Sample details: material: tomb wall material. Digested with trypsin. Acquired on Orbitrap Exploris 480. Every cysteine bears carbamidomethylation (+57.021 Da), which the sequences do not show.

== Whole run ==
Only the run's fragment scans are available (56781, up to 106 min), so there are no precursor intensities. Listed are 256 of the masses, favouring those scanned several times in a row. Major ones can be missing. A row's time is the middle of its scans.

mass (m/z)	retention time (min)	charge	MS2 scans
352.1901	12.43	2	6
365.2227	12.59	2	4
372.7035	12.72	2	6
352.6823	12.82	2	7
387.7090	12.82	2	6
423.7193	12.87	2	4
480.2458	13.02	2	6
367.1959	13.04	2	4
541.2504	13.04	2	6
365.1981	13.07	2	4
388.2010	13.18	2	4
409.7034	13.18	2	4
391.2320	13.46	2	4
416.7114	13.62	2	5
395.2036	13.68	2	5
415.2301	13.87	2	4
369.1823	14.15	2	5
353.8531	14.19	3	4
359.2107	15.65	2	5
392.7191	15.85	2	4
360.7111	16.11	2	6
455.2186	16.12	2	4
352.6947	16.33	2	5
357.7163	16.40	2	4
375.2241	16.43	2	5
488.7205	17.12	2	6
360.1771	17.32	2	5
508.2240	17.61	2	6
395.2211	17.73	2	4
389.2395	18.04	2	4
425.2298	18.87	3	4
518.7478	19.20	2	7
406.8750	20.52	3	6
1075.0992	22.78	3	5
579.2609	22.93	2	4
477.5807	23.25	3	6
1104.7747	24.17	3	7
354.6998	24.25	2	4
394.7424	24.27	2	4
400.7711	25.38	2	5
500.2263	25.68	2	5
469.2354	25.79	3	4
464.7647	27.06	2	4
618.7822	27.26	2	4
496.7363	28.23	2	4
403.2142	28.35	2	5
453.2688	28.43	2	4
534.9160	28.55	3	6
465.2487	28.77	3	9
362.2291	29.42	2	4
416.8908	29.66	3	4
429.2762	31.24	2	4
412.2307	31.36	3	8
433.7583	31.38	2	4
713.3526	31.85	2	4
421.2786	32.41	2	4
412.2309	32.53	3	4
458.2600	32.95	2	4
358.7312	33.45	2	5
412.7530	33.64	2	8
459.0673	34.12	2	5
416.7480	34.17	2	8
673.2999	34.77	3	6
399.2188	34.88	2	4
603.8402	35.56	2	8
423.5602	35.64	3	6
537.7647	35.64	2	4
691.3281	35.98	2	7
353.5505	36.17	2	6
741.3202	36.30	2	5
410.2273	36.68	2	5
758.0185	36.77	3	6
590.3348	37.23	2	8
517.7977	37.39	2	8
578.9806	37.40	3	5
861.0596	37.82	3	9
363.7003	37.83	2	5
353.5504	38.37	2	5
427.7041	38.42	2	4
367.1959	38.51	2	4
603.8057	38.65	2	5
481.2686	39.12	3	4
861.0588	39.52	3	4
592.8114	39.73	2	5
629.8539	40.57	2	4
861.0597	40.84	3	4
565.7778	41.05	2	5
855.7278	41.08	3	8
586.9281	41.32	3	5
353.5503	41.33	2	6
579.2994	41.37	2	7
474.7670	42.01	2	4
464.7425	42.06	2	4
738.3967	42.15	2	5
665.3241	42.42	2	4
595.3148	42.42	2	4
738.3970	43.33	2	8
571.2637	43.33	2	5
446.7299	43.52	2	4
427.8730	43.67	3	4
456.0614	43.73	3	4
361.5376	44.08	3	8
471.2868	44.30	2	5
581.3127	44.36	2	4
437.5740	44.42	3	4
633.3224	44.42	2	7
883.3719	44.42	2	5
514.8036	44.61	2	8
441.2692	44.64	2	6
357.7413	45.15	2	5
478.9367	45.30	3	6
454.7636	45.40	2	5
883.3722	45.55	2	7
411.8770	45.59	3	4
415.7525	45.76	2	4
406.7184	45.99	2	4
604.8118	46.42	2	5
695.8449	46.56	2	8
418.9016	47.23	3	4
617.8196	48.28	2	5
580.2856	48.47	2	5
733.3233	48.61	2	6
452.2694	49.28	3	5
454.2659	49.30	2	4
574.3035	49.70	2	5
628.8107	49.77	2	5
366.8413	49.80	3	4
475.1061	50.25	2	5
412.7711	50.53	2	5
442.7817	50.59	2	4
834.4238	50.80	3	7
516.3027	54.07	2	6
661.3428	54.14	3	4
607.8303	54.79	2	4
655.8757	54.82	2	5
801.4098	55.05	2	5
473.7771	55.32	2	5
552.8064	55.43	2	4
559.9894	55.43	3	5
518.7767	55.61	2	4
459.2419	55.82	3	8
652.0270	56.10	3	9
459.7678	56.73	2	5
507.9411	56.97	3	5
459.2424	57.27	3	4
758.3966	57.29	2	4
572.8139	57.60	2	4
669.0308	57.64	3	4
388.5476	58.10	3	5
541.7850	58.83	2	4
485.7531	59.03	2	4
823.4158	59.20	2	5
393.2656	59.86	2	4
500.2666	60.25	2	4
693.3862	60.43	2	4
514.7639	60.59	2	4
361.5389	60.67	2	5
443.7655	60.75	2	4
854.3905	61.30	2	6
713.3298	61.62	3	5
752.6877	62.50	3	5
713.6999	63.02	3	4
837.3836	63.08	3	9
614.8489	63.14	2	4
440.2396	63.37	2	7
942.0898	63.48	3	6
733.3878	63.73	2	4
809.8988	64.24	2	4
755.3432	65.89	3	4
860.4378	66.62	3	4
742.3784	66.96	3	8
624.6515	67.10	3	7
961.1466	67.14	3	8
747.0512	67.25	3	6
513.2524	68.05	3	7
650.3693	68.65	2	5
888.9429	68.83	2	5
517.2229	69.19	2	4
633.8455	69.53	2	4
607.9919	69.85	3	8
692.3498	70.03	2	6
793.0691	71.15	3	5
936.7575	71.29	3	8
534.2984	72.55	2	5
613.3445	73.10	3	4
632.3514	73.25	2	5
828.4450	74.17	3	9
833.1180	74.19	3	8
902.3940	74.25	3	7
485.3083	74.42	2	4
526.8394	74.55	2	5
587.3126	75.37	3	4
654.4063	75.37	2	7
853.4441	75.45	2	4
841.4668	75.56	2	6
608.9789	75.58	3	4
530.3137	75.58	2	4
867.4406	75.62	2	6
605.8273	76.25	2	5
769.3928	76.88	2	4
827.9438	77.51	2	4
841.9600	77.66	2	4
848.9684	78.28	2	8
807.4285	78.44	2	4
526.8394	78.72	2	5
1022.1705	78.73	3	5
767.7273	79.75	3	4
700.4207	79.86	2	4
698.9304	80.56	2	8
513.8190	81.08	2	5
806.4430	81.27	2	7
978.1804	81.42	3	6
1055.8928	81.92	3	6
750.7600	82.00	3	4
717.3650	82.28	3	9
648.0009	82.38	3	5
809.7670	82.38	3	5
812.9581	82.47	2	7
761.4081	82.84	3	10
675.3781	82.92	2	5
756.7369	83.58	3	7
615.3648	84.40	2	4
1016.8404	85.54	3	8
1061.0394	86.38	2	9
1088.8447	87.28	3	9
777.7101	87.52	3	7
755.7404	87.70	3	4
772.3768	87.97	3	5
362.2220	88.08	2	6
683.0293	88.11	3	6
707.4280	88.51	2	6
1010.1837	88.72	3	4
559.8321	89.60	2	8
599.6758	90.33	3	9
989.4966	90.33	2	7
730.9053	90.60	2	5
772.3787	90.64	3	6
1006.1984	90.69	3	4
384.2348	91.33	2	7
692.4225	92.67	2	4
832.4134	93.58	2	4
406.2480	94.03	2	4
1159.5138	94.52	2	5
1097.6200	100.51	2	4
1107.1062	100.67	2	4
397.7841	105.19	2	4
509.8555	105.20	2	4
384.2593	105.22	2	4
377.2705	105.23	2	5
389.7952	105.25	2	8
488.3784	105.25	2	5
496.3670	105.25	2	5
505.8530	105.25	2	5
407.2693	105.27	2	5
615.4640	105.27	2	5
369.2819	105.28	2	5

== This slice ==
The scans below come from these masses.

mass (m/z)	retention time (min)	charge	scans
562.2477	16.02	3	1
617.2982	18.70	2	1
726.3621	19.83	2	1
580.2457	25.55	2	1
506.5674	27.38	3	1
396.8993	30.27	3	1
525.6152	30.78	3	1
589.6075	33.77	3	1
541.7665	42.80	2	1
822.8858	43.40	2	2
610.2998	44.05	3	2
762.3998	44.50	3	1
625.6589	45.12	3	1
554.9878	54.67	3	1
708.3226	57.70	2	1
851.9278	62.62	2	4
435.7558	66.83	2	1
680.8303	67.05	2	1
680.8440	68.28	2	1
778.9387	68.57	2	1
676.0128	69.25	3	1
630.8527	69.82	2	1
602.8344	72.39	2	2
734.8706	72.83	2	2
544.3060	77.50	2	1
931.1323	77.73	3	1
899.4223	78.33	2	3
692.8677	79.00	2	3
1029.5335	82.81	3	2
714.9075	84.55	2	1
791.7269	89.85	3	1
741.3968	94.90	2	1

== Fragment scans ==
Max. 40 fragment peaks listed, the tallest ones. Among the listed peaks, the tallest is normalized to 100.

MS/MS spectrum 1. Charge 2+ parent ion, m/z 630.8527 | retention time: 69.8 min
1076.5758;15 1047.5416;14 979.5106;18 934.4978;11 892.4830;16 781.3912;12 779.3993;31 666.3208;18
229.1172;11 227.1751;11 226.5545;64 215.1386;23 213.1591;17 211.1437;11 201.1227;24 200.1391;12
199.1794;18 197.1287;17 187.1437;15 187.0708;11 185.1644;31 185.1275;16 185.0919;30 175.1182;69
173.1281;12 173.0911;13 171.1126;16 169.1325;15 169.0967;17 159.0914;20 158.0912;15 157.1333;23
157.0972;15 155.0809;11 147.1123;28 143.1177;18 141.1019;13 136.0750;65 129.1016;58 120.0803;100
Sequence: IAPSLLSADFAR [0.99]
Peak identities:
175.1182,y1
666.3208,y6
779.3993,y7
892.4830,y8
979.5106,y9
1076.5758,y10
185.1275,b2
158.0912,y1-NH3
157.1333,a2
120.0803,imm F

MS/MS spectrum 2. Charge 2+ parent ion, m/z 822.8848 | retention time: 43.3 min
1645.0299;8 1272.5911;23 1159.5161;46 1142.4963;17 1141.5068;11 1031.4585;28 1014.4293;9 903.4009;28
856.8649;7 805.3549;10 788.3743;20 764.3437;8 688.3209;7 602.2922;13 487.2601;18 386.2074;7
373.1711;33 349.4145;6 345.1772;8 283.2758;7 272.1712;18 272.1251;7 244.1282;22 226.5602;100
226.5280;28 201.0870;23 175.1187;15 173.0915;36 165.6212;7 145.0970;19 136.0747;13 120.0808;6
Sequence: TAAEIQQDWDTNPR [0.99]
Peak identities:
175.1187,y1
272.1712,y2
386.2074,y3
487.2601,y4
602.2922,y5
788.3743,y6
903.4009,y7
1031.4585,y8
1159.5161,y9
1272.5911,y10
173.0915,b2
244.1282,b3
373.1711,b4
1014.4293,y8-NH3
1141.5068,y9-H2O
1142.4963,y9-NH3
145.0970,a2
345.1772,a4
201.0870,AE internal
272.1251,AAE internal

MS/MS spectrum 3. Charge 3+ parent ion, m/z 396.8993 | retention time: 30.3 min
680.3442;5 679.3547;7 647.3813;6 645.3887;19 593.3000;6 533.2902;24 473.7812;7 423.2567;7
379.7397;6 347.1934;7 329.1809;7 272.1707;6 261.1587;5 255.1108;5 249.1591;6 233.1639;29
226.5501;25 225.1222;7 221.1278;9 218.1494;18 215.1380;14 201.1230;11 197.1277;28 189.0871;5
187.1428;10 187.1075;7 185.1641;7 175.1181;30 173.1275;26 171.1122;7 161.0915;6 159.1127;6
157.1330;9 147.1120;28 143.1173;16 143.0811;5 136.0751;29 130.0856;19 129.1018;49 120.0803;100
Sequence: ELTSLGLKEAK [0.99]
Peak identities:
147.1120,y1
218.1494,y2
347.1934,y3
645.3887,y6
379.7397,y7++
423.2567,y8++
473.7812,y9++
129.1018,y1-H2O
130.0856,y1-NH3
201.1230,y2-NH3
329.1809,y3-H2O
225.1222,b2-H2O
215.1380,a2

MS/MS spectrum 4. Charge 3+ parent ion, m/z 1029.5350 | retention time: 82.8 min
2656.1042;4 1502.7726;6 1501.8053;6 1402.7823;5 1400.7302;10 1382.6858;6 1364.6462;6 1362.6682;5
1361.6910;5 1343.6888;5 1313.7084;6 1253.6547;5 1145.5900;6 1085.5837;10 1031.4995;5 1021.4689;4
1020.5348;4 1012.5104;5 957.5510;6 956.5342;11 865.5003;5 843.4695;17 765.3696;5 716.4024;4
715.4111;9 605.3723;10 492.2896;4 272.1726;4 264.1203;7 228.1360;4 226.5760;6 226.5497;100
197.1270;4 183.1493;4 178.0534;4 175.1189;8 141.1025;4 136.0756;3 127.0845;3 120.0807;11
Sequence: ILIHQPYTEGTFGQTSDIEIQANEILR [0.90]
Peak identities:
175.1189,y1
715.4111,y6
843.4695,y7
956.5342,y8
1085.5837,y9
1313.7084,y11
1501.8053,y13
605.3723,b5
865.5003,b7
1253.6547,b11
1400.7302,b12
1382.6858,b12-H2O
120.0807,imm F
136.0756,imm Y

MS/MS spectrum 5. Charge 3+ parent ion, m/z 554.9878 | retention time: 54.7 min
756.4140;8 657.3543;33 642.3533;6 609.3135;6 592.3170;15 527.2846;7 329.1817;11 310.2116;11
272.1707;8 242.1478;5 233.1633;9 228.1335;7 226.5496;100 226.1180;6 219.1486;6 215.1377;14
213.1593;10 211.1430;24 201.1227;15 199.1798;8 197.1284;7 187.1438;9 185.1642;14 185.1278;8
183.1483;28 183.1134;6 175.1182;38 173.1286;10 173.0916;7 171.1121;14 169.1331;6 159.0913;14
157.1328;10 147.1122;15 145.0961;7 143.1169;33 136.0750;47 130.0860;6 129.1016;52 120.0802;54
Sequence: GLPIVPSN(+0.98)KVPLENGK [0.65]
Peak identities:
147.1122,y1
657.3543,y6
329.1817,y6++
592.3170,y11++
171.1121,b2
129.1016,y1-H2O
130.0860,y1-NH3
143.1169,a2

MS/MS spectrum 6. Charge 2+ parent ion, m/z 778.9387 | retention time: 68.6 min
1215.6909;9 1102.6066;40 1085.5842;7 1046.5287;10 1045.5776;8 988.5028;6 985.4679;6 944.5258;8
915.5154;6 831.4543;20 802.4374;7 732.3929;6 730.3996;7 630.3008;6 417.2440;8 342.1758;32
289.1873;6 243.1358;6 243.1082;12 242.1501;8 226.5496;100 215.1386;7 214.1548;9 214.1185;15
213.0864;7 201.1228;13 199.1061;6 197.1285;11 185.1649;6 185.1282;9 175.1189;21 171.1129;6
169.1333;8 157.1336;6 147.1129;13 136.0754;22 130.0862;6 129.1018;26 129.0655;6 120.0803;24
Sequence: VNQIGTITEAIQAAK [0.99]
Peak identities:
147.1129,y1
289.1873,y3
417.2440,y4
730.3996,y7
831.4543,y8
944.5258,y9
1045.5776,y10
1102.6066,y11
1215.6909,y12
214.1185,b2
342.1758,b3
129.1018,y1-H2O
130.0862,y1-NH3
201.1228,y2-NH3
1085.5842,y11-NH3

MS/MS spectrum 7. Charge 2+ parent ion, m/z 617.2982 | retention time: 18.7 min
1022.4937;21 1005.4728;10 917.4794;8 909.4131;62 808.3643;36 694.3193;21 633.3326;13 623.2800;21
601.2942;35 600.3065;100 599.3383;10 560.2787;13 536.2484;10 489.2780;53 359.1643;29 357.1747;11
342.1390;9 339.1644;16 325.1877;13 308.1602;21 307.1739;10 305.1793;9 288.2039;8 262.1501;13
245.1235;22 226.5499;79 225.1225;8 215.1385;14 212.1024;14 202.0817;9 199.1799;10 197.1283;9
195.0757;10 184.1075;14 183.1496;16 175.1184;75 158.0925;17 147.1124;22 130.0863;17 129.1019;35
Sequence: NPLTNASCAGTK [0.99]
Peak identities:
147.1124,y1
305.1793,y3
536.2484,y5
623.2800,y6
694.3193,y7
808.3643,y8
909.4131,y9
1022.4937,y10
560.2787,y11++
212.1024,b2
325.1877,b3
129.1019,y1-H2O
130.0863,y1-NH3
1005.4728,y10-NH3
195.0757,b2-NH3
307.1739,b3-H2O
308.1602,b3-NH3
184.1075,a2

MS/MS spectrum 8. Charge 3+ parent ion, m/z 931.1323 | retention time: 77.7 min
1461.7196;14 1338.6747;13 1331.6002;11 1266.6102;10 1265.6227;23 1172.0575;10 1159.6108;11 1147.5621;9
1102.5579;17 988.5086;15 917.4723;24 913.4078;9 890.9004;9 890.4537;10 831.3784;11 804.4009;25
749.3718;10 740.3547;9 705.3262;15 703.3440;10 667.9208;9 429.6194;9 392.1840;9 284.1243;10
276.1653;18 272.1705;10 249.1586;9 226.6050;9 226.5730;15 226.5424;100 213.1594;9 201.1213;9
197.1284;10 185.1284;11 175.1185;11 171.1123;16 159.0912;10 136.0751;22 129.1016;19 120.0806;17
Sequence: ETAVVWDKNTGEPVYNAIVWQDTR [0.90]
Peak identities:
175.1185,y1
276.1653,y2
705.3262,y5
804.4009,y6
917.4723,y7
988.5086,y8
1102.5579,y9
1265.6227,y10
1461.7196,y12
284.1243,b3-H2O
136.0751,imm Y
159.0912,imm W

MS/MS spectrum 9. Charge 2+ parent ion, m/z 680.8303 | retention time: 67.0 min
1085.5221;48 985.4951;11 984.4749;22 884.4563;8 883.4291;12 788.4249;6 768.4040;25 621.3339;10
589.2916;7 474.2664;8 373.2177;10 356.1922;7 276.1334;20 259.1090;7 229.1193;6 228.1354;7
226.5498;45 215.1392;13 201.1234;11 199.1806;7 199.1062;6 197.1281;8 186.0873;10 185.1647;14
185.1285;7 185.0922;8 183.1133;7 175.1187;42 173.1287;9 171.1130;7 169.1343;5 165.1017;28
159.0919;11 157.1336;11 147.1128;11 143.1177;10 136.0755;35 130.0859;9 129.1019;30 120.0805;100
Sequence: FQTTDFFTPTR [0.99]
Peak identities:
175.1187,y1
373.2177,y3
474.2664,y4
621.3339,y5
768.4040,y6
883.4291,y7
984.4749,y8
1085.5221,y9
276.1334,b2
356.1922,y3-NH3
259.1090,b2-NH3
171.1130,TP-CO internal
199.1062,TP internal
120.0805,imm F

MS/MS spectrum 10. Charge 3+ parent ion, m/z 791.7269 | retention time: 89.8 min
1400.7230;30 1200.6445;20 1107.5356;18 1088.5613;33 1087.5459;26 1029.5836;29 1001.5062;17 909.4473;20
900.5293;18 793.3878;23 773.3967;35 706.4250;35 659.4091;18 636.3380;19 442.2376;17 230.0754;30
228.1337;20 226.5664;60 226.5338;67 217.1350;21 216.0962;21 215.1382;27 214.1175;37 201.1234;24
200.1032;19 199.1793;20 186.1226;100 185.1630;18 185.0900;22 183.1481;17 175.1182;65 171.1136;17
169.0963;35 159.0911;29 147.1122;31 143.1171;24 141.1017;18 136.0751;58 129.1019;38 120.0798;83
Sequence: NVDNLSQAMAELSNLHAYNLR [0.90]
Peak identities:
175.1182,y1
636.3380,y5
773.3967,y6
1087.5459,y9
1200.6445,y10
1400.7230,y12
909.4473,y16++
214.1175,b2
793.3878,y14-NH3++
186.1226,a2
136.0751,imm Y

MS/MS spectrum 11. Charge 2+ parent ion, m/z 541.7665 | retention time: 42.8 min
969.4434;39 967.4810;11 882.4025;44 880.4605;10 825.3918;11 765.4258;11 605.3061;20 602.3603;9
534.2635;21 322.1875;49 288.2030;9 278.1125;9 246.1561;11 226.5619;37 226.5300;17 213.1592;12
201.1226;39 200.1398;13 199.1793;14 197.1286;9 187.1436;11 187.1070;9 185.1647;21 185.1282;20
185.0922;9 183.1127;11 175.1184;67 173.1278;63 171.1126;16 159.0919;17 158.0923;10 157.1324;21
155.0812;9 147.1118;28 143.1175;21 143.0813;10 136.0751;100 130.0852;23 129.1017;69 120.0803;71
Sequence: LSGGYAPDFR [0.99]
Peak identities:
175.1184,y1
322.1875,y2
534.2635,y4
605.3061,y5
825.3918,y7
882.4025,y8
969.4434,y9
201.1226,b2
158.0923,y1-NH3
183.1127,b2-H2O
173.1278,a2
278.1125,GGY internal
120.0803,imm F
136.0751,imm Y

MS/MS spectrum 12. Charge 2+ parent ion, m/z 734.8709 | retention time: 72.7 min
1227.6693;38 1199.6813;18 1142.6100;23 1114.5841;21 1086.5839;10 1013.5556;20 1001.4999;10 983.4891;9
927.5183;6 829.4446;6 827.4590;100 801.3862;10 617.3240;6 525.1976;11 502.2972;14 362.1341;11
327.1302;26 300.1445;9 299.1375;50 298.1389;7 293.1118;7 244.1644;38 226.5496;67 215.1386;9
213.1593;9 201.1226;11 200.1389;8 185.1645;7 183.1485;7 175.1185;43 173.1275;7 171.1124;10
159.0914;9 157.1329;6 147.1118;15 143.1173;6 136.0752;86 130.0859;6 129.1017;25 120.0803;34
Sequence: YYESVPLDLVDR [0.99]
Peak identities:
175.1185,y1
502.2972,y4
617.3240,y5
827.4590,y7
1013.5556,y9
1142.6100,y10
327.1302,b2
525.1976,b4-H2O
299.1375,a2
185.1645,LV-CO internal
213.1593,LV internal
293.1118,YE internal
136.0752,imm Y

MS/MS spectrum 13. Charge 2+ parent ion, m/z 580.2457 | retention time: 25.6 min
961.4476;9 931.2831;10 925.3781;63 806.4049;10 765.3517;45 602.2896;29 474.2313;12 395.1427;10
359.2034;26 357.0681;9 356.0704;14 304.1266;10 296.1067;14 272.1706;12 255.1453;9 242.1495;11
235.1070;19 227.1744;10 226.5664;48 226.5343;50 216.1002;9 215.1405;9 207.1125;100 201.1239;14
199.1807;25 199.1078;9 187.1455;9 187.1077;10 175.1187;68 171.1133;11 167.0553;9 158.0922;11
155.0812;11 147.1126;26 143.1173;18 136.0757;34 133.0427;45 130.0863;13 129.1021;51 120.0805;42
Sequence: SFCYQDSPR [0.99]
Peak identities:
175.1187,y1
272.1706,y2
359.2034,y3
474.2313,y4
602.2896,y5
765.3517,y6
925.3781,y7
235.1070,b2
395.1427,b3
158.0922,y1-NH3
255.1453,y2-NH3
207.1125,a2
120.0805,imm F
133.0427,imm C(cam)
136.0757,imm Y

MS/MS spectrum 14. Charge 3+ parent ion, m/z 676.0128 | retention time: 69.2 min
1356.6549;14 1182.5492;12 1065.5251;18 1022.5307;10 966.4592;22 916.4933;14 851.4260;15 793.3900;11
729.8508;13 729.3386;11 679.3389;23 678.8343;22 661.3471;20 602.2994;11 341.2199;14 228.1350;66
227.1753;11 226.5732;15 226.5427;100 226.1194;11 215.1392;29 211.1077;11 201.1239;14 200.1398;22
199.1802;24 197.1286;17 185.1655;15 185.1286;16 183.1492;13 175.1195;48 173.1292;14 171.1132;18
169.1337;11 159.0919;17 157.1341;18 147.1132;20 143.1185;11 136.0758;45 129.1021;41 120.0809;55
Sequence: INIIDTPGHVDFTAEVER [0.90]
Peak identities:
175.1195,y1
851.4260,y7
966.4592,y8
1065.5251,y9
1356.6549,y12
678.8343,y12++
228.1350,b2
341.2199,b3
211.1077,b2-NH3
200.1398,a2
120.0809,imm F
679.3389,y12++ 13C

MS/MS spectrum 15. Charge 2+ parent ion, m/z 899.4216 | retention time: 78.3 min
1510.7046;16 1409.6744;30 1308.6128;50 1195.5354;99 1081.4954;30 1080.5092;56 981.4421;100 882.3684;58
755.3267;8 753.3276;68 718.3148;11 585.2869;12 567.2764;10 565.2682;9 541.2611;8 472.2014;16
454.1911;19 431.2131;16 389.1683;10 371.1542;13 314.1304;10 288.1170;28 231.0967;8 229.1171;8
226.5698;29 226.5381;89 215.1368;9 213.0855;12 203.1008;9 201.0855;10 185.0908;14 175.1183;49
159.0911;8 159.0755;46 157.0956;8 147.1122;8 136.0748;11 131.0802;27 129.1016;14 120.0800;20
Sequence: unidentified

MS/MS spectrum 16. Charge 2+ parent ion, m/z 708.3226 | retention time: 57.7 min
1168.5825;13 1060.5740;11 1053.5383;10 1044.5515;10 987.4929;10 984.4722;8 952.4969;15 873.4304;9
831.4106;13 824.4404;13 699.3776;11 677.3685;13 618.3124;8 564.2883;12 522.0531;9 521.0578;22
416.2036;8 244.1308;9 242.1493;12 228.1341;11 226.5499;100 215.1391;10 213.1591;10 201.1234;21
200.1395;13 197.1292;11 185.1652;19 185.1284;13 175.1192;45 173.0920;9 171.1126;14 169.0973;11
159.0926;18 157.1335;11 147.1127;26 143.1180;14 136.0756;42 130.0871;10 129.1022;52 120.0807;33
Sequence: SCDTQFIQFGGR [0.99]
Peak identities:
175.1192,y1
564.2883,y5
677.3685,y6
824.4404,y7
952.4969,y8
1053.5383,y9
1168.5825,y10
120.0807,imm F

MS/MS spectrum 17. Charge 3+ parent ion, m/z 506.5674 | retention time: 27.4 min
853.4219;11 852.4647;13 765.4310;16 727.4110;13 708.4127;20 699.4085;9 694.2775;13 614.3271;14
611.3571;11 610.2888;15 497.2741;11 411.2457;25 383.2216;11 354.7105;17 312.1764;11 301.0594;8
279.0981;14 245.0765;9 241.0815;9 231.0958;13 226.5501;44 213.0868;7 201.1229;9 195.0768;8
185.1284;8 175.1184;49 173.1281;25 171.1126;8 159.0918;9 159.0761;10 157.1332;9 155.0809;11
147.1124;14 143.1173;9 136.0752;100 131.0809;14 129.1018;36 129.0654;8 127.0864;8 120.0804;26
Sequence: DEYEESGPSIVHR [0.99]
Peak identities:
175.1184,y1
312.1764,y2
411.2457,y3
611.3571,y5
708.4127,y6
354.7105,y6++
765.4310,y7
383.2216,y7++
852.4647,y8
245.0765,b2
127.0864,GP-CO internal
155.0809,GP internal
173.1281,SI-CO internal
201.1229,SI internal
136.0752,imm Y

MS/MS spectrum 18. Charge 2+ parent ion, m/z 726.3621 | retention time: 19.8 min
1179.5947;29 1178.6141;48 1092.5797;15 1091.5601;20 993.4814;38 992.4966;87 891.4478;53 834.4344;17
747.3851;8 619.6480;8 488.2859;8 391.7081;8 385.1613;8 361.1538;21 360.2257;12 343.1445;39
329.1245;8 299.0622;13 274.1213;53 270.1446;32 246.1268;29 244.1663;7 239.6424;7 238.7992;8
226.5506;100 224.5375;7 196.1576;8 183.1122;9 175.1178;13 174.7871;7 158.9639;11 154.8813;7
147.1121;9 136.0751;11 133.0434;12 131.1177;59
Sequence: LCSVTGSTSAQNVK [0.99]
Peak identities:
147.1121,y1
360.2257,y3
488.2859,y4
747.3851,y7
834.4344,y8
891.4478,y9
992.4966,y10
1091.5601,y11
1178.6141,y12
274.1213,b2
361.1538,b3
343.1445,b3-H2O
246.1268,a2
133.0434,imm C(cam)

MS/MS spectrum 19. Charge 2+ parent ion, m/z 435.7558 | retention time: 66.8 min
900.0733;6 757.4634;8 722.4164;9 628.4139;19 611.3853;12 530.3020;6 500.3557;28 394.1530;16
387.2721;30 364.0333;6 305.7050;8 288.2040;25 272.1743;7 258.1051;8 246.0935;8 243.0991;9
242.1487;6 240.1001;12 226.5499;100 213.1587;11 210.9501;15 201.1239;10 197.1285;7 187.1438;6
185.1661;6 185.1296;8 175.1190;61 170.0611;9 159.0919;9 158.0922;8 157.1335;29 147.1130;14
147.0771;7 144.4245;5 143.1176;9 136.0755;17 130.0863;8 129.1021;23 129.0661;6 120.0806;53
Sequence: (+42.01)-AEQLVLR [0.98]
Peak identities:
175.1190,y1
288.2040,y2
387.2721,y3
500.3557,y4
628.4139,y5
757.4634,y6
243.0991,b2
158.0922,y1-NH3
611.3853,y5-NH3

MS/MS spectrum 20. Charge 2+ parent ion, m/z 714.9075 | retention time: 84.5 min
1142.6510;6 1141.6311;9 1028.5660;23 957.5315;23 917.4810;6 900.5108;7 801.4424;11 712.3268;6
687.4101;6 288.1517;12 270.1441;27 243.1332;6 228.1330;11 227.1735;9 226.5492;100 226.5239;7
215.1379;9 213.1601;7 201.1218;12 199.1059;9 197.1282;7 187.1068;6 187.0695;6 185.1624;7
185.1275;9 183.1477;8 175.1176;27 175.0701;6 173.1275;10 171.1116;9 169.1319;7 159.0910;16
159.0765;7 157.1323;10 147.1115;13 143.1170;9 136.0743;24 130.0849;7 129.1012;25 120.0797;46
Sequence: SSILAGVNALADAVK [0.99]
Peak identities:
147.1115,y1
801.4424,y8
900.5108,y9
957.5315,y10
1028.5660,y11
175.0701,b2
288.1517,b3
129.1012,y1-H2O
130.0849,y1-NH3
270.1441,b3-H2O
228.1330,AGV internal

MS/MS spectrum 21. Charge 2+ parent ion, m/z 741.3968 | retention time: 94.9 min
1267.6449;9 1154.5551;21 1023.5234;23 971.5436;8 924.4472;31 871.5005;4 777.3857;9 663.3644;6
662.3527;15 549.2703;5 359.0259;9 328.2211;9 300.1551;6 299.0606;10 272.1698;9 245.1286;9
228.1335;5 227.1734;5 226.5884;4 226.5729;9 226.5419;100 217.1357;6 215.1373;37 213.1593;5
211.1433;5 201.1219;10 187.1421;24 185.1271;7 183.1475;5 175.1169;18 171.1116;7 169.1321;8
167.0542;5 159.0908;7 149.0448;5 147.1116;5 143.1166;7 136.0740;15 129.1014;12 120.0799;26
Sequence: TLIMVFDIYNPR [0.99]
Peak identities:
175.1169,y1
272.1698,y2
549.2703,y4
662.3527,y5
777.3857,y6
924.4472,y7
1023.5234,y8
1154.5551,y9
1267.6449,y10
215.1373,b2
328.2211,b3
187.1421,a2
217.1357,IM-CO internal
227.1734,LI internal
245.1286,IM internal
120.0799,imm F
136.0740,imm Y

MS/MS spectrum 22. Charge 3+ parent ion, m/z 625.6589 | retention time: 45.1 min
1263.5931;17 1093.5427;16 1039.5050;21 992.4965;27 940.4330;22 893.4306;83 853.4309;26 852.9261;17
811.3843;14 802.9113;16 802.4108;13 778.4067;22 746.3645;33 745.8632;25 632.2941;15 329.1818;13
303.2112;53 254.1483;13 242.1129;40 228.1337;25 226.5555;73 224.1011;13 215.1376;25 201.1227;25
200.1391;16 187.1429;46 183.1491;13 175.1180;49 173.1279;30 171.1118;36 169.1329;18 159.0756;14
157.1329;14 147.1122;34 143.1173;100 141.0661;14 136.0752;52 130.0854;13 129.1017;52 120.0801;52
Sequence: GITINISHVEYQ(+0.98)TDKR [0.90]
Peak identities:
175.1180,y1
303.2112,y2
811.3843,y6
940.4330,y7
1039.5050,y8
1263.5931,y10
632.2941,y10++
745.8632,y12++
802.4108,y13++
852.9261,y14++
171.1118,b2
254.1483,b3-H2O
143.1173,a2
329.1818,TIN internal
136.0752,imm Y
746.3645,y12++ 13C
802.9113,y13++ 13C
853.4309,y14++ 13C

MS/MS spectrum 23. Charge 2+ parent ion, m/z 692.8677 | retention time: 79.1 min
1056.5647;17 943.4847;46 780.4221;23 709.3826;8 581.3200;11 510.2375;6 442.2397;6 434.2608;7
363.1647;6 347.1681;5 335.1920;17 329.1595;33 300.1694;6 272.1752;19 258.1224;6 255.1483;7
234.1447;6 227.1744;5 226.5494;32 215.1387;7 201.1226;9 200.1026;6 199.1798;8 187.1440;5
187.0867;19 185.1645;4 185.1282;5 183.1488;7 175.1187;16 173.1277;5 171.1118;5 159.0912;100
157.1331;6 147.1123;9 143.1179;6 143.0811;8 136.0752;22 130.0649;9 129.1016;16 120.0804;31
Sequence: AAWLYAQFVTSK [0.99]
Peak identities:
147.1123,y1
234.1447,y2
335.1920,y3
434.2608,y4
581.3200,y5
709.3826,y6
780.4221,y7
943.4847,y8
1056.5647,y9
143.0811,b2
329.1595,b3
442.2397,b4
129.1016,y1-H2O
173.1277,VT-CO internal
200.1026,AQ internal
201.1226,VT internal
258.1224,AW internal
272.1752,WL-CO internal
300.1694,WL internal
347.1681,AQF internal
363.1647,YAQ internal
120.0804,imm F
136.0752,imm Y
159.0912,imm W

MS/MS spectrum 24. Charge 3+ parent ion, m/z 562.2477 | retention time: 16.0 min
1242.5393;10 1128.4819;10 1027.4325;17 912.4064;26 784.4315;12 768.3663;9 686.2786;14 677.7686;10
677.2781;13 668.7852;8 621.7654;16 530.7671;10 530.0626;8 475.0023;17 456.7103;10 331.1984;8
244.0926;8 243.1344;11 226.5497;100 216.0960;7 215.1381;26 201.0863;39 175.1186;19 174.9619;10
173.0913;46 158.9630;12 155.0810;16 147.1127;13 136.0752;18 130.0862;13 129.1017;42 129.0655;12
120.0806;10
Sequence: AEIENTDSDYDREK [0.99]
Peak identities:
147.1127,y1
912.4064,y7
456.7103,y7++
1027.4325,y8
1128.4819,y9
621.7654,y10++
201.0863,b2
129.1017,y1-H2O
130.0862,y1-NH3
677.2781,y11-H2O++
677.7686,y11-NH3++
173.0913,a2
215.1381,EI-CO internal
216.0960,NT internal
243.1344,EI internal
244.0926,EN internal
136.0752,imm Y

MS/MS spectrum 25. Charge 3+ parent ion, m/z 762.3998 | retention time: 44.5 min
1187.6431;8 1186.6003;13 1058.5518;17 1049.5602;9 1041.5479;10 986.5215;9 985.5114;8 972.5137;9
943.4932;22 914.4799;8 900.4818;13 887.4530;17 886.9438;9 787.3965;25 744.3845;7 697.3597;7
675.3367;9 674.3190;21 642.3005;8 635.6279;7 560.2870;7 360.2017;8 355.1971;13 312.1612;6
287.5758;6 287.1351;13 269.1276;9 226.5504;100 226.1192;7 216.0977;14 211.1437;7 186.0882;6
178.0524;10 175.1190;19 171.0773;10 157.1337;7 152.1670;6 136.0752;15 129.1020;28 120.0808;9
Sequence: QSAILSAEGNKQSAILNAEGQR [0.99]
Peak identities:
175.1190,y1
360.2017,y3
560.2870,y5
674.3190,y6
787.3965,y7
900.4818,y8
1058.5518,y10
1186.6003,y11
886.9438,y17++
943.4932,y18++
216.0977,b2
287.1351,b3
1041.5479,y10-NH3
269.1276,b3-H2O
887.4530,y17++ 13C

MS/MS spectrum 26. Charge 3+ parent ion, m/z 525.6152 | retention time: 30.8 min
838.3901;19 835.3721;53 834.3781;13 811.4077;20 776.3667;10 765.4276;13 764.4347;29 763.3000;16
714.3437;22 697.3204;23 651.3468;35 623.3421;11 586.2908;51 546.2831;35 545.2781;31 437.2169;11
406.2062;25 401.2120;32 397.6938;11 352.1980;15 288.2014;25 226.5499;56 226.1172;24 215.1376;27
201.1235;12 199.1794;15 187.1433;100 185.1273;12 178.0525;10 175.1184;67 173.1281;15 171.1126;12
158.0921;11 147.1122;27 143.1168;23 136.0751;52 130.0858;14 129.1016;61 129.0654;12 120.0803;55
Sequence: ITHLGELPQGQPER [0.99]
Peak identities:
175.1184,y1
401.2120,y3
586.2908,y5
714.3437,y6
811.4077,y7
406.2062,y7++
215.1376,b2
352.1980,b3
651.3468,b6
764.4347,b7
158.0921,y1-NH3
697.3204,y6-NH3
397.6938,y7-NH3++
187.1433,a2
143.1168,LG-CO internal
171.1126,LG internal
226.1172,PQ internal
437.2169,HLGE internal

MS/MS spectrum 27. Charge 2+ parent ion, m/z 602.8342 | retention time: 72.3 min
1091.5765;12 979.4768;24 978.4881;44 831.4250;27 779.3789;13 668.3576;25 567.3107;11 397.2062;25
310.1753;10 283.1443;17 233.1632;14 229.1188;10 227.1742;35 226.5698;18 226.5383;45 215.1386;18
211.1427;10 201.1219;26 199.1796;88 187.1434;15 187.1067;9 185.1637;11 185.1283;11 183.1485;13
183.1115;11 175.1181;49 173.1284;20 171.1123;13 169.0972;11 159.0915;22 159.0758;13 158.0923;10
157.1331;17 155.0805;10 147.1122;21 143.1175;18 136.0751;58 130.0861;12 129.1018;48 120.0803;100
Sequence: ILFYTGISYK [0.99]
Peak identities:
147.1122,y1
310.1753,y2
397.2062,y3
567.3107,y5
668.3576,y6
831.4250,y7
978.4881,y8
1091.5765,y9
227.1742,b2
129.1018,y1-H2O
130.0861,y1-NH3
199.1796,a2
143.1175,GI-CO internal
159.0758,TG internal
171.1123,GI internal
173.1284,IS-CO internal
183.1115,IS-H2O internal
201.1219,IS internal
120.0803,imm F
136.0751,imm Y

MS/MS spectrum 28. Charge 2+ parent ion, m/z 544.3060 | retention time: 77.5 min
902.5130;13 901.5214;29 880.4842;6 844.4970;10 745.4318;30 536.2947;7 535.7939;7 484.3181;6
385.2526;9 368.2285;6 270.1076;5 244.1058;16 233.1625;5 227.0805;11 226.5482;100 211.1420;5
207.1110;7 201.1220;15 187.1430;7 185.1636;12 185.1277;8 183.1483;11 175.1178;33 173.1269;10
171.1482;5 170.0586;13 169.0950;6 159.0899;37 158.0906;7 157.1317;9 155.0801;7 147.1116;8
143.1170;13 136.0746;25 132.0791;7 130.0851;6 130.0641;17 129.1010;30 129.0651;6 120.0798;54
Sequence: WGVGGFVPLR [0.99]
Peak identities:
175.1178,y1
385.2526,y3
484.3181,y4
745.4318,y7
844.4970,y8
901.5214,y9
244.1058,b2
158.0906,y1-NH3
368.2285,y3-NH3
535.7939,parent-NH3++
120.0798,imm F
159.0899,imm W
536.2947,parent-NH3++ 13C

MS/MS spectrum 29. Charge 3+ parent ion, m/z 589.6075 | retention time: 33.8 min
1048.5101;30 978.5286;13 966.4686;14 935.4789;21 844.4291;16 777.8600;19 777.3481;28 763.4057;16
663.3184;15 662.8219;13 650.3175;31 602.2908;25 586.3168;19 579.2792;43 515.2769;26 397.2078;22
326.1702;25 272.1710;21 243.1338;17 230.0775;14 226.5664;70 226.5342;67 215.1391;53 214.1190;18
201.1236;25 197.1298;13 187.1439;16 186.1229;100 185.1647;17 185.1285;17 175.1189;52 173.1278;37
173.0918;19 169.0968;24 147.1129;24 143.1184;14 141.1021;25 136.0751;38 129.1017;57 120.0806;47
Sequence: NVNDFEGFNKSENPR [0.99]
Peak identities:
175.1189,y1
272.1710,y2
602.2908,y5
844.4291,y7
1048.5101,y9
662.8219,y11++
777.3481,y13++
214.1190,b2
186.1229,a2
120.0806,imm F
663.3184,y11++ 13C

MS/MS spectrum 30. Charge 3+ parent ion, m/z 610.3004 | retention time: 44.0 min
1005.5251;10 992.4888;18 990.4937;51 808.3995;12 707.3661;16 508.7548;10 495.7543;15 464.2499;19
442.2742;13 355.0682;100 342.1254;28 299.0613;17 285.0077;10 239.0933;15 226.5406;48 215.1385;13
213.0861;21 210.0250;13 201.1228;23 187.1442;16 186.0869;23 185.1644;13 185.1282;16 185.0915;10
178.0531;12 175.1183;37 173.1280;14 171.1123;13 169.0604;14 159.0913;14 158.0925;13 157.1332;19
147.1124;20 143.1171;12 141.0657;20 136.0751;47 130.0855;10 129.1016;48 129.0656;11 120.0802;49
Sequence: ANPDEIAQPWDKPGYK [0.90]
Peak identities:
147.1124,y1
464.2499,y4
707.3661,y6
990.4937,y8
495.7543,y8++
186.0869,b2
129.1016,y1-H2O
130.0855,y1-NH3
169.0604,b2-NH3
158.0925,a2
136.0751,imm Y
159.0913,imm W

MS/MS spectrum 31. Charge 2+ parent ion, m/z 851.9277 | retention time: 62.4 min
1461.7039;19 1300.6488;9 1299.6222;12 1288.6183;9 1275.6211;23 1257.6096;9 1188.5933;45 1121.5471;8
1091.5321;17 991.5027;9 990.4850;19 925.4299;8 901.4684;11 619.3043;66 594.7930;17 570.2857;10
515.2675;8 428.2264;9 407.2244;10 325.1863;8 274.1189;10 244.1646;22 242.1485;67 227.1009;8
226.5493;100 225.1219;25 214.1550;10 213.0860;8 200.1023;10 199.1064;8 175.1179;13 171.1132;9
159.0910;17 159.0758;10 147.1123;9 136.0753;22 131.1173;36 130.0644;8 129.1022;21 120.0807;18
Sequence: LQWSPTGTNVPDYPK [0.99]
Peak identities:
147.1123,y1
244.1646,y2
407.2244,y3
619.3043,y5
990.4850,y9
1091.5321,y10
1188.5933,y11
594.7930,y11++
1275.6211,y12
1461.7039,y13
242.1485,b2
428.2264,b3
515.2675,b4
129.1022,y1-H2O
1257.6096,y12-H2O
225.1219,b2-NH3
214.1550,a2
159.0758,TG internal
171.1132,PT-CO internal
199.1064,PT internal
213.0860,PD internal
274.1189,WS internal
570.2857,PTGTNV internal
136.0753,imm Y
159.0910,imm W

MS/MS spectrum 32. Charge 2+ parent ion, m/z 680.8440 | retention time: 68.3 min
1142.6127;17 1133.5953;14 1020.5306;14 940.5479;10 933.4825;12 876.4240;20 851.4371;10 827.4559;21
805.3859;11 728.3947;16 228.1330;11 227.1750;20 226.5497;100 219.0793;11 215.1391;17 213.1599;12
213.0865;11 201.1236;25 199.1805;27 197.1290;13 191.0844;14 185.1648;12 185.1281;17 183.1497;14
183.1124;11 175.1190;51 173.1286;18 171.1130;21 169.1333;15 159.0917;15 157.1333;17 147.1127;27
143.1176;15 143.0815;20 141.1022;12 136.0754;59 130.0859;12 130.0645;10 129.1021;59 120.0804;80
Sequence: SMSDLVEVEVPR [0.90]
Peak identities:
175.1190,y1
728.3947,y6
827.4559,y7
940.5479,y8
1142.6127,y10
219.0793,b2
191.0844,a2

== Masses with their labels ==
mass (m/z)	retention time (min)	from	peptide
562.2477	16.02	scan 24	AEIENTDSDYDREK
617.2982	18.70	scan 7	NPLTNASCAGTK
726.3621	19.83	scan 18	LCSVTGSTSAQNVK
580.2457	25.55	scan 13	SFCYQDSPR
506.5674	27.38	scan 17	DEYEESGPSIVHR
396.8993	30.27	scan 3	ELTSLGLKEAK
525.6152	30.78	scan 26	ITHLGELPQGQPER
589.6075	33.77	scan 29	NVNDFEGFNKSENPR
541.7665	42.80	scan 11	LSGGYAPDFR
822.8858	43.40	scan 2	TAAEIQQDWDTNPR
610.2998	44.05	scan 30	ANPDEIAQPWDKPGYK
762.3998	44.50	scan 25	QSAILSAEGNKQSAILNAEGQR
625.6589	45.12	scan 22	GITINISHVEYQ(+0.98)TDKR
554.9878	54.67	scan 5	GLPIVPSN(+0.98)KVPLENGK (uncertain)
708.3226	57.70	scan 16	SCDTQFIQFGGR
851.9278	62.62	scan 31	LQWSPTGTNVPDYPK
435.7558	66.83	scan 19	(+42.01)-AEQLVLR
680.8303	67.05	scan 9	FQTTDFFTPTR
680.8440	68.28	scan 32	SMSDLVEVEVPR
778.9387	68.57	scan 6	VNQIGTITEAIQAAK
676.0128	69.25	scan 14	INIIDTPGHVDFTAEVER
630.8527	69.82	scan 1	IAPSLLSADFAR
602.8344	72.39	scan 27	ILFYTGISYK
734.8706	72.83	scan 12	YYESVPLDLVDR
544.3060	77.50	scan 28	WGVGGFVPLR
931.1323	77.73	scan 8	ETAVVWDKNTGEPVYNAIVWQDTR
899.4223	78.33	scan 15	not assigned
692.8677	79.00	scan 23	AAWLYAQFVTSK
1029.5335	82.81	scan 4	ILIHQPYTEGTFGQTSDIEIQANEILR
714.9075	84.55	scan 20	SSILAGVNALADAVK
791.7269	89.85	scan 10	NVDNLSQAMAELSNLHAYNLR
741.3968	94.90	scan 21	TLIMVFDIYNPR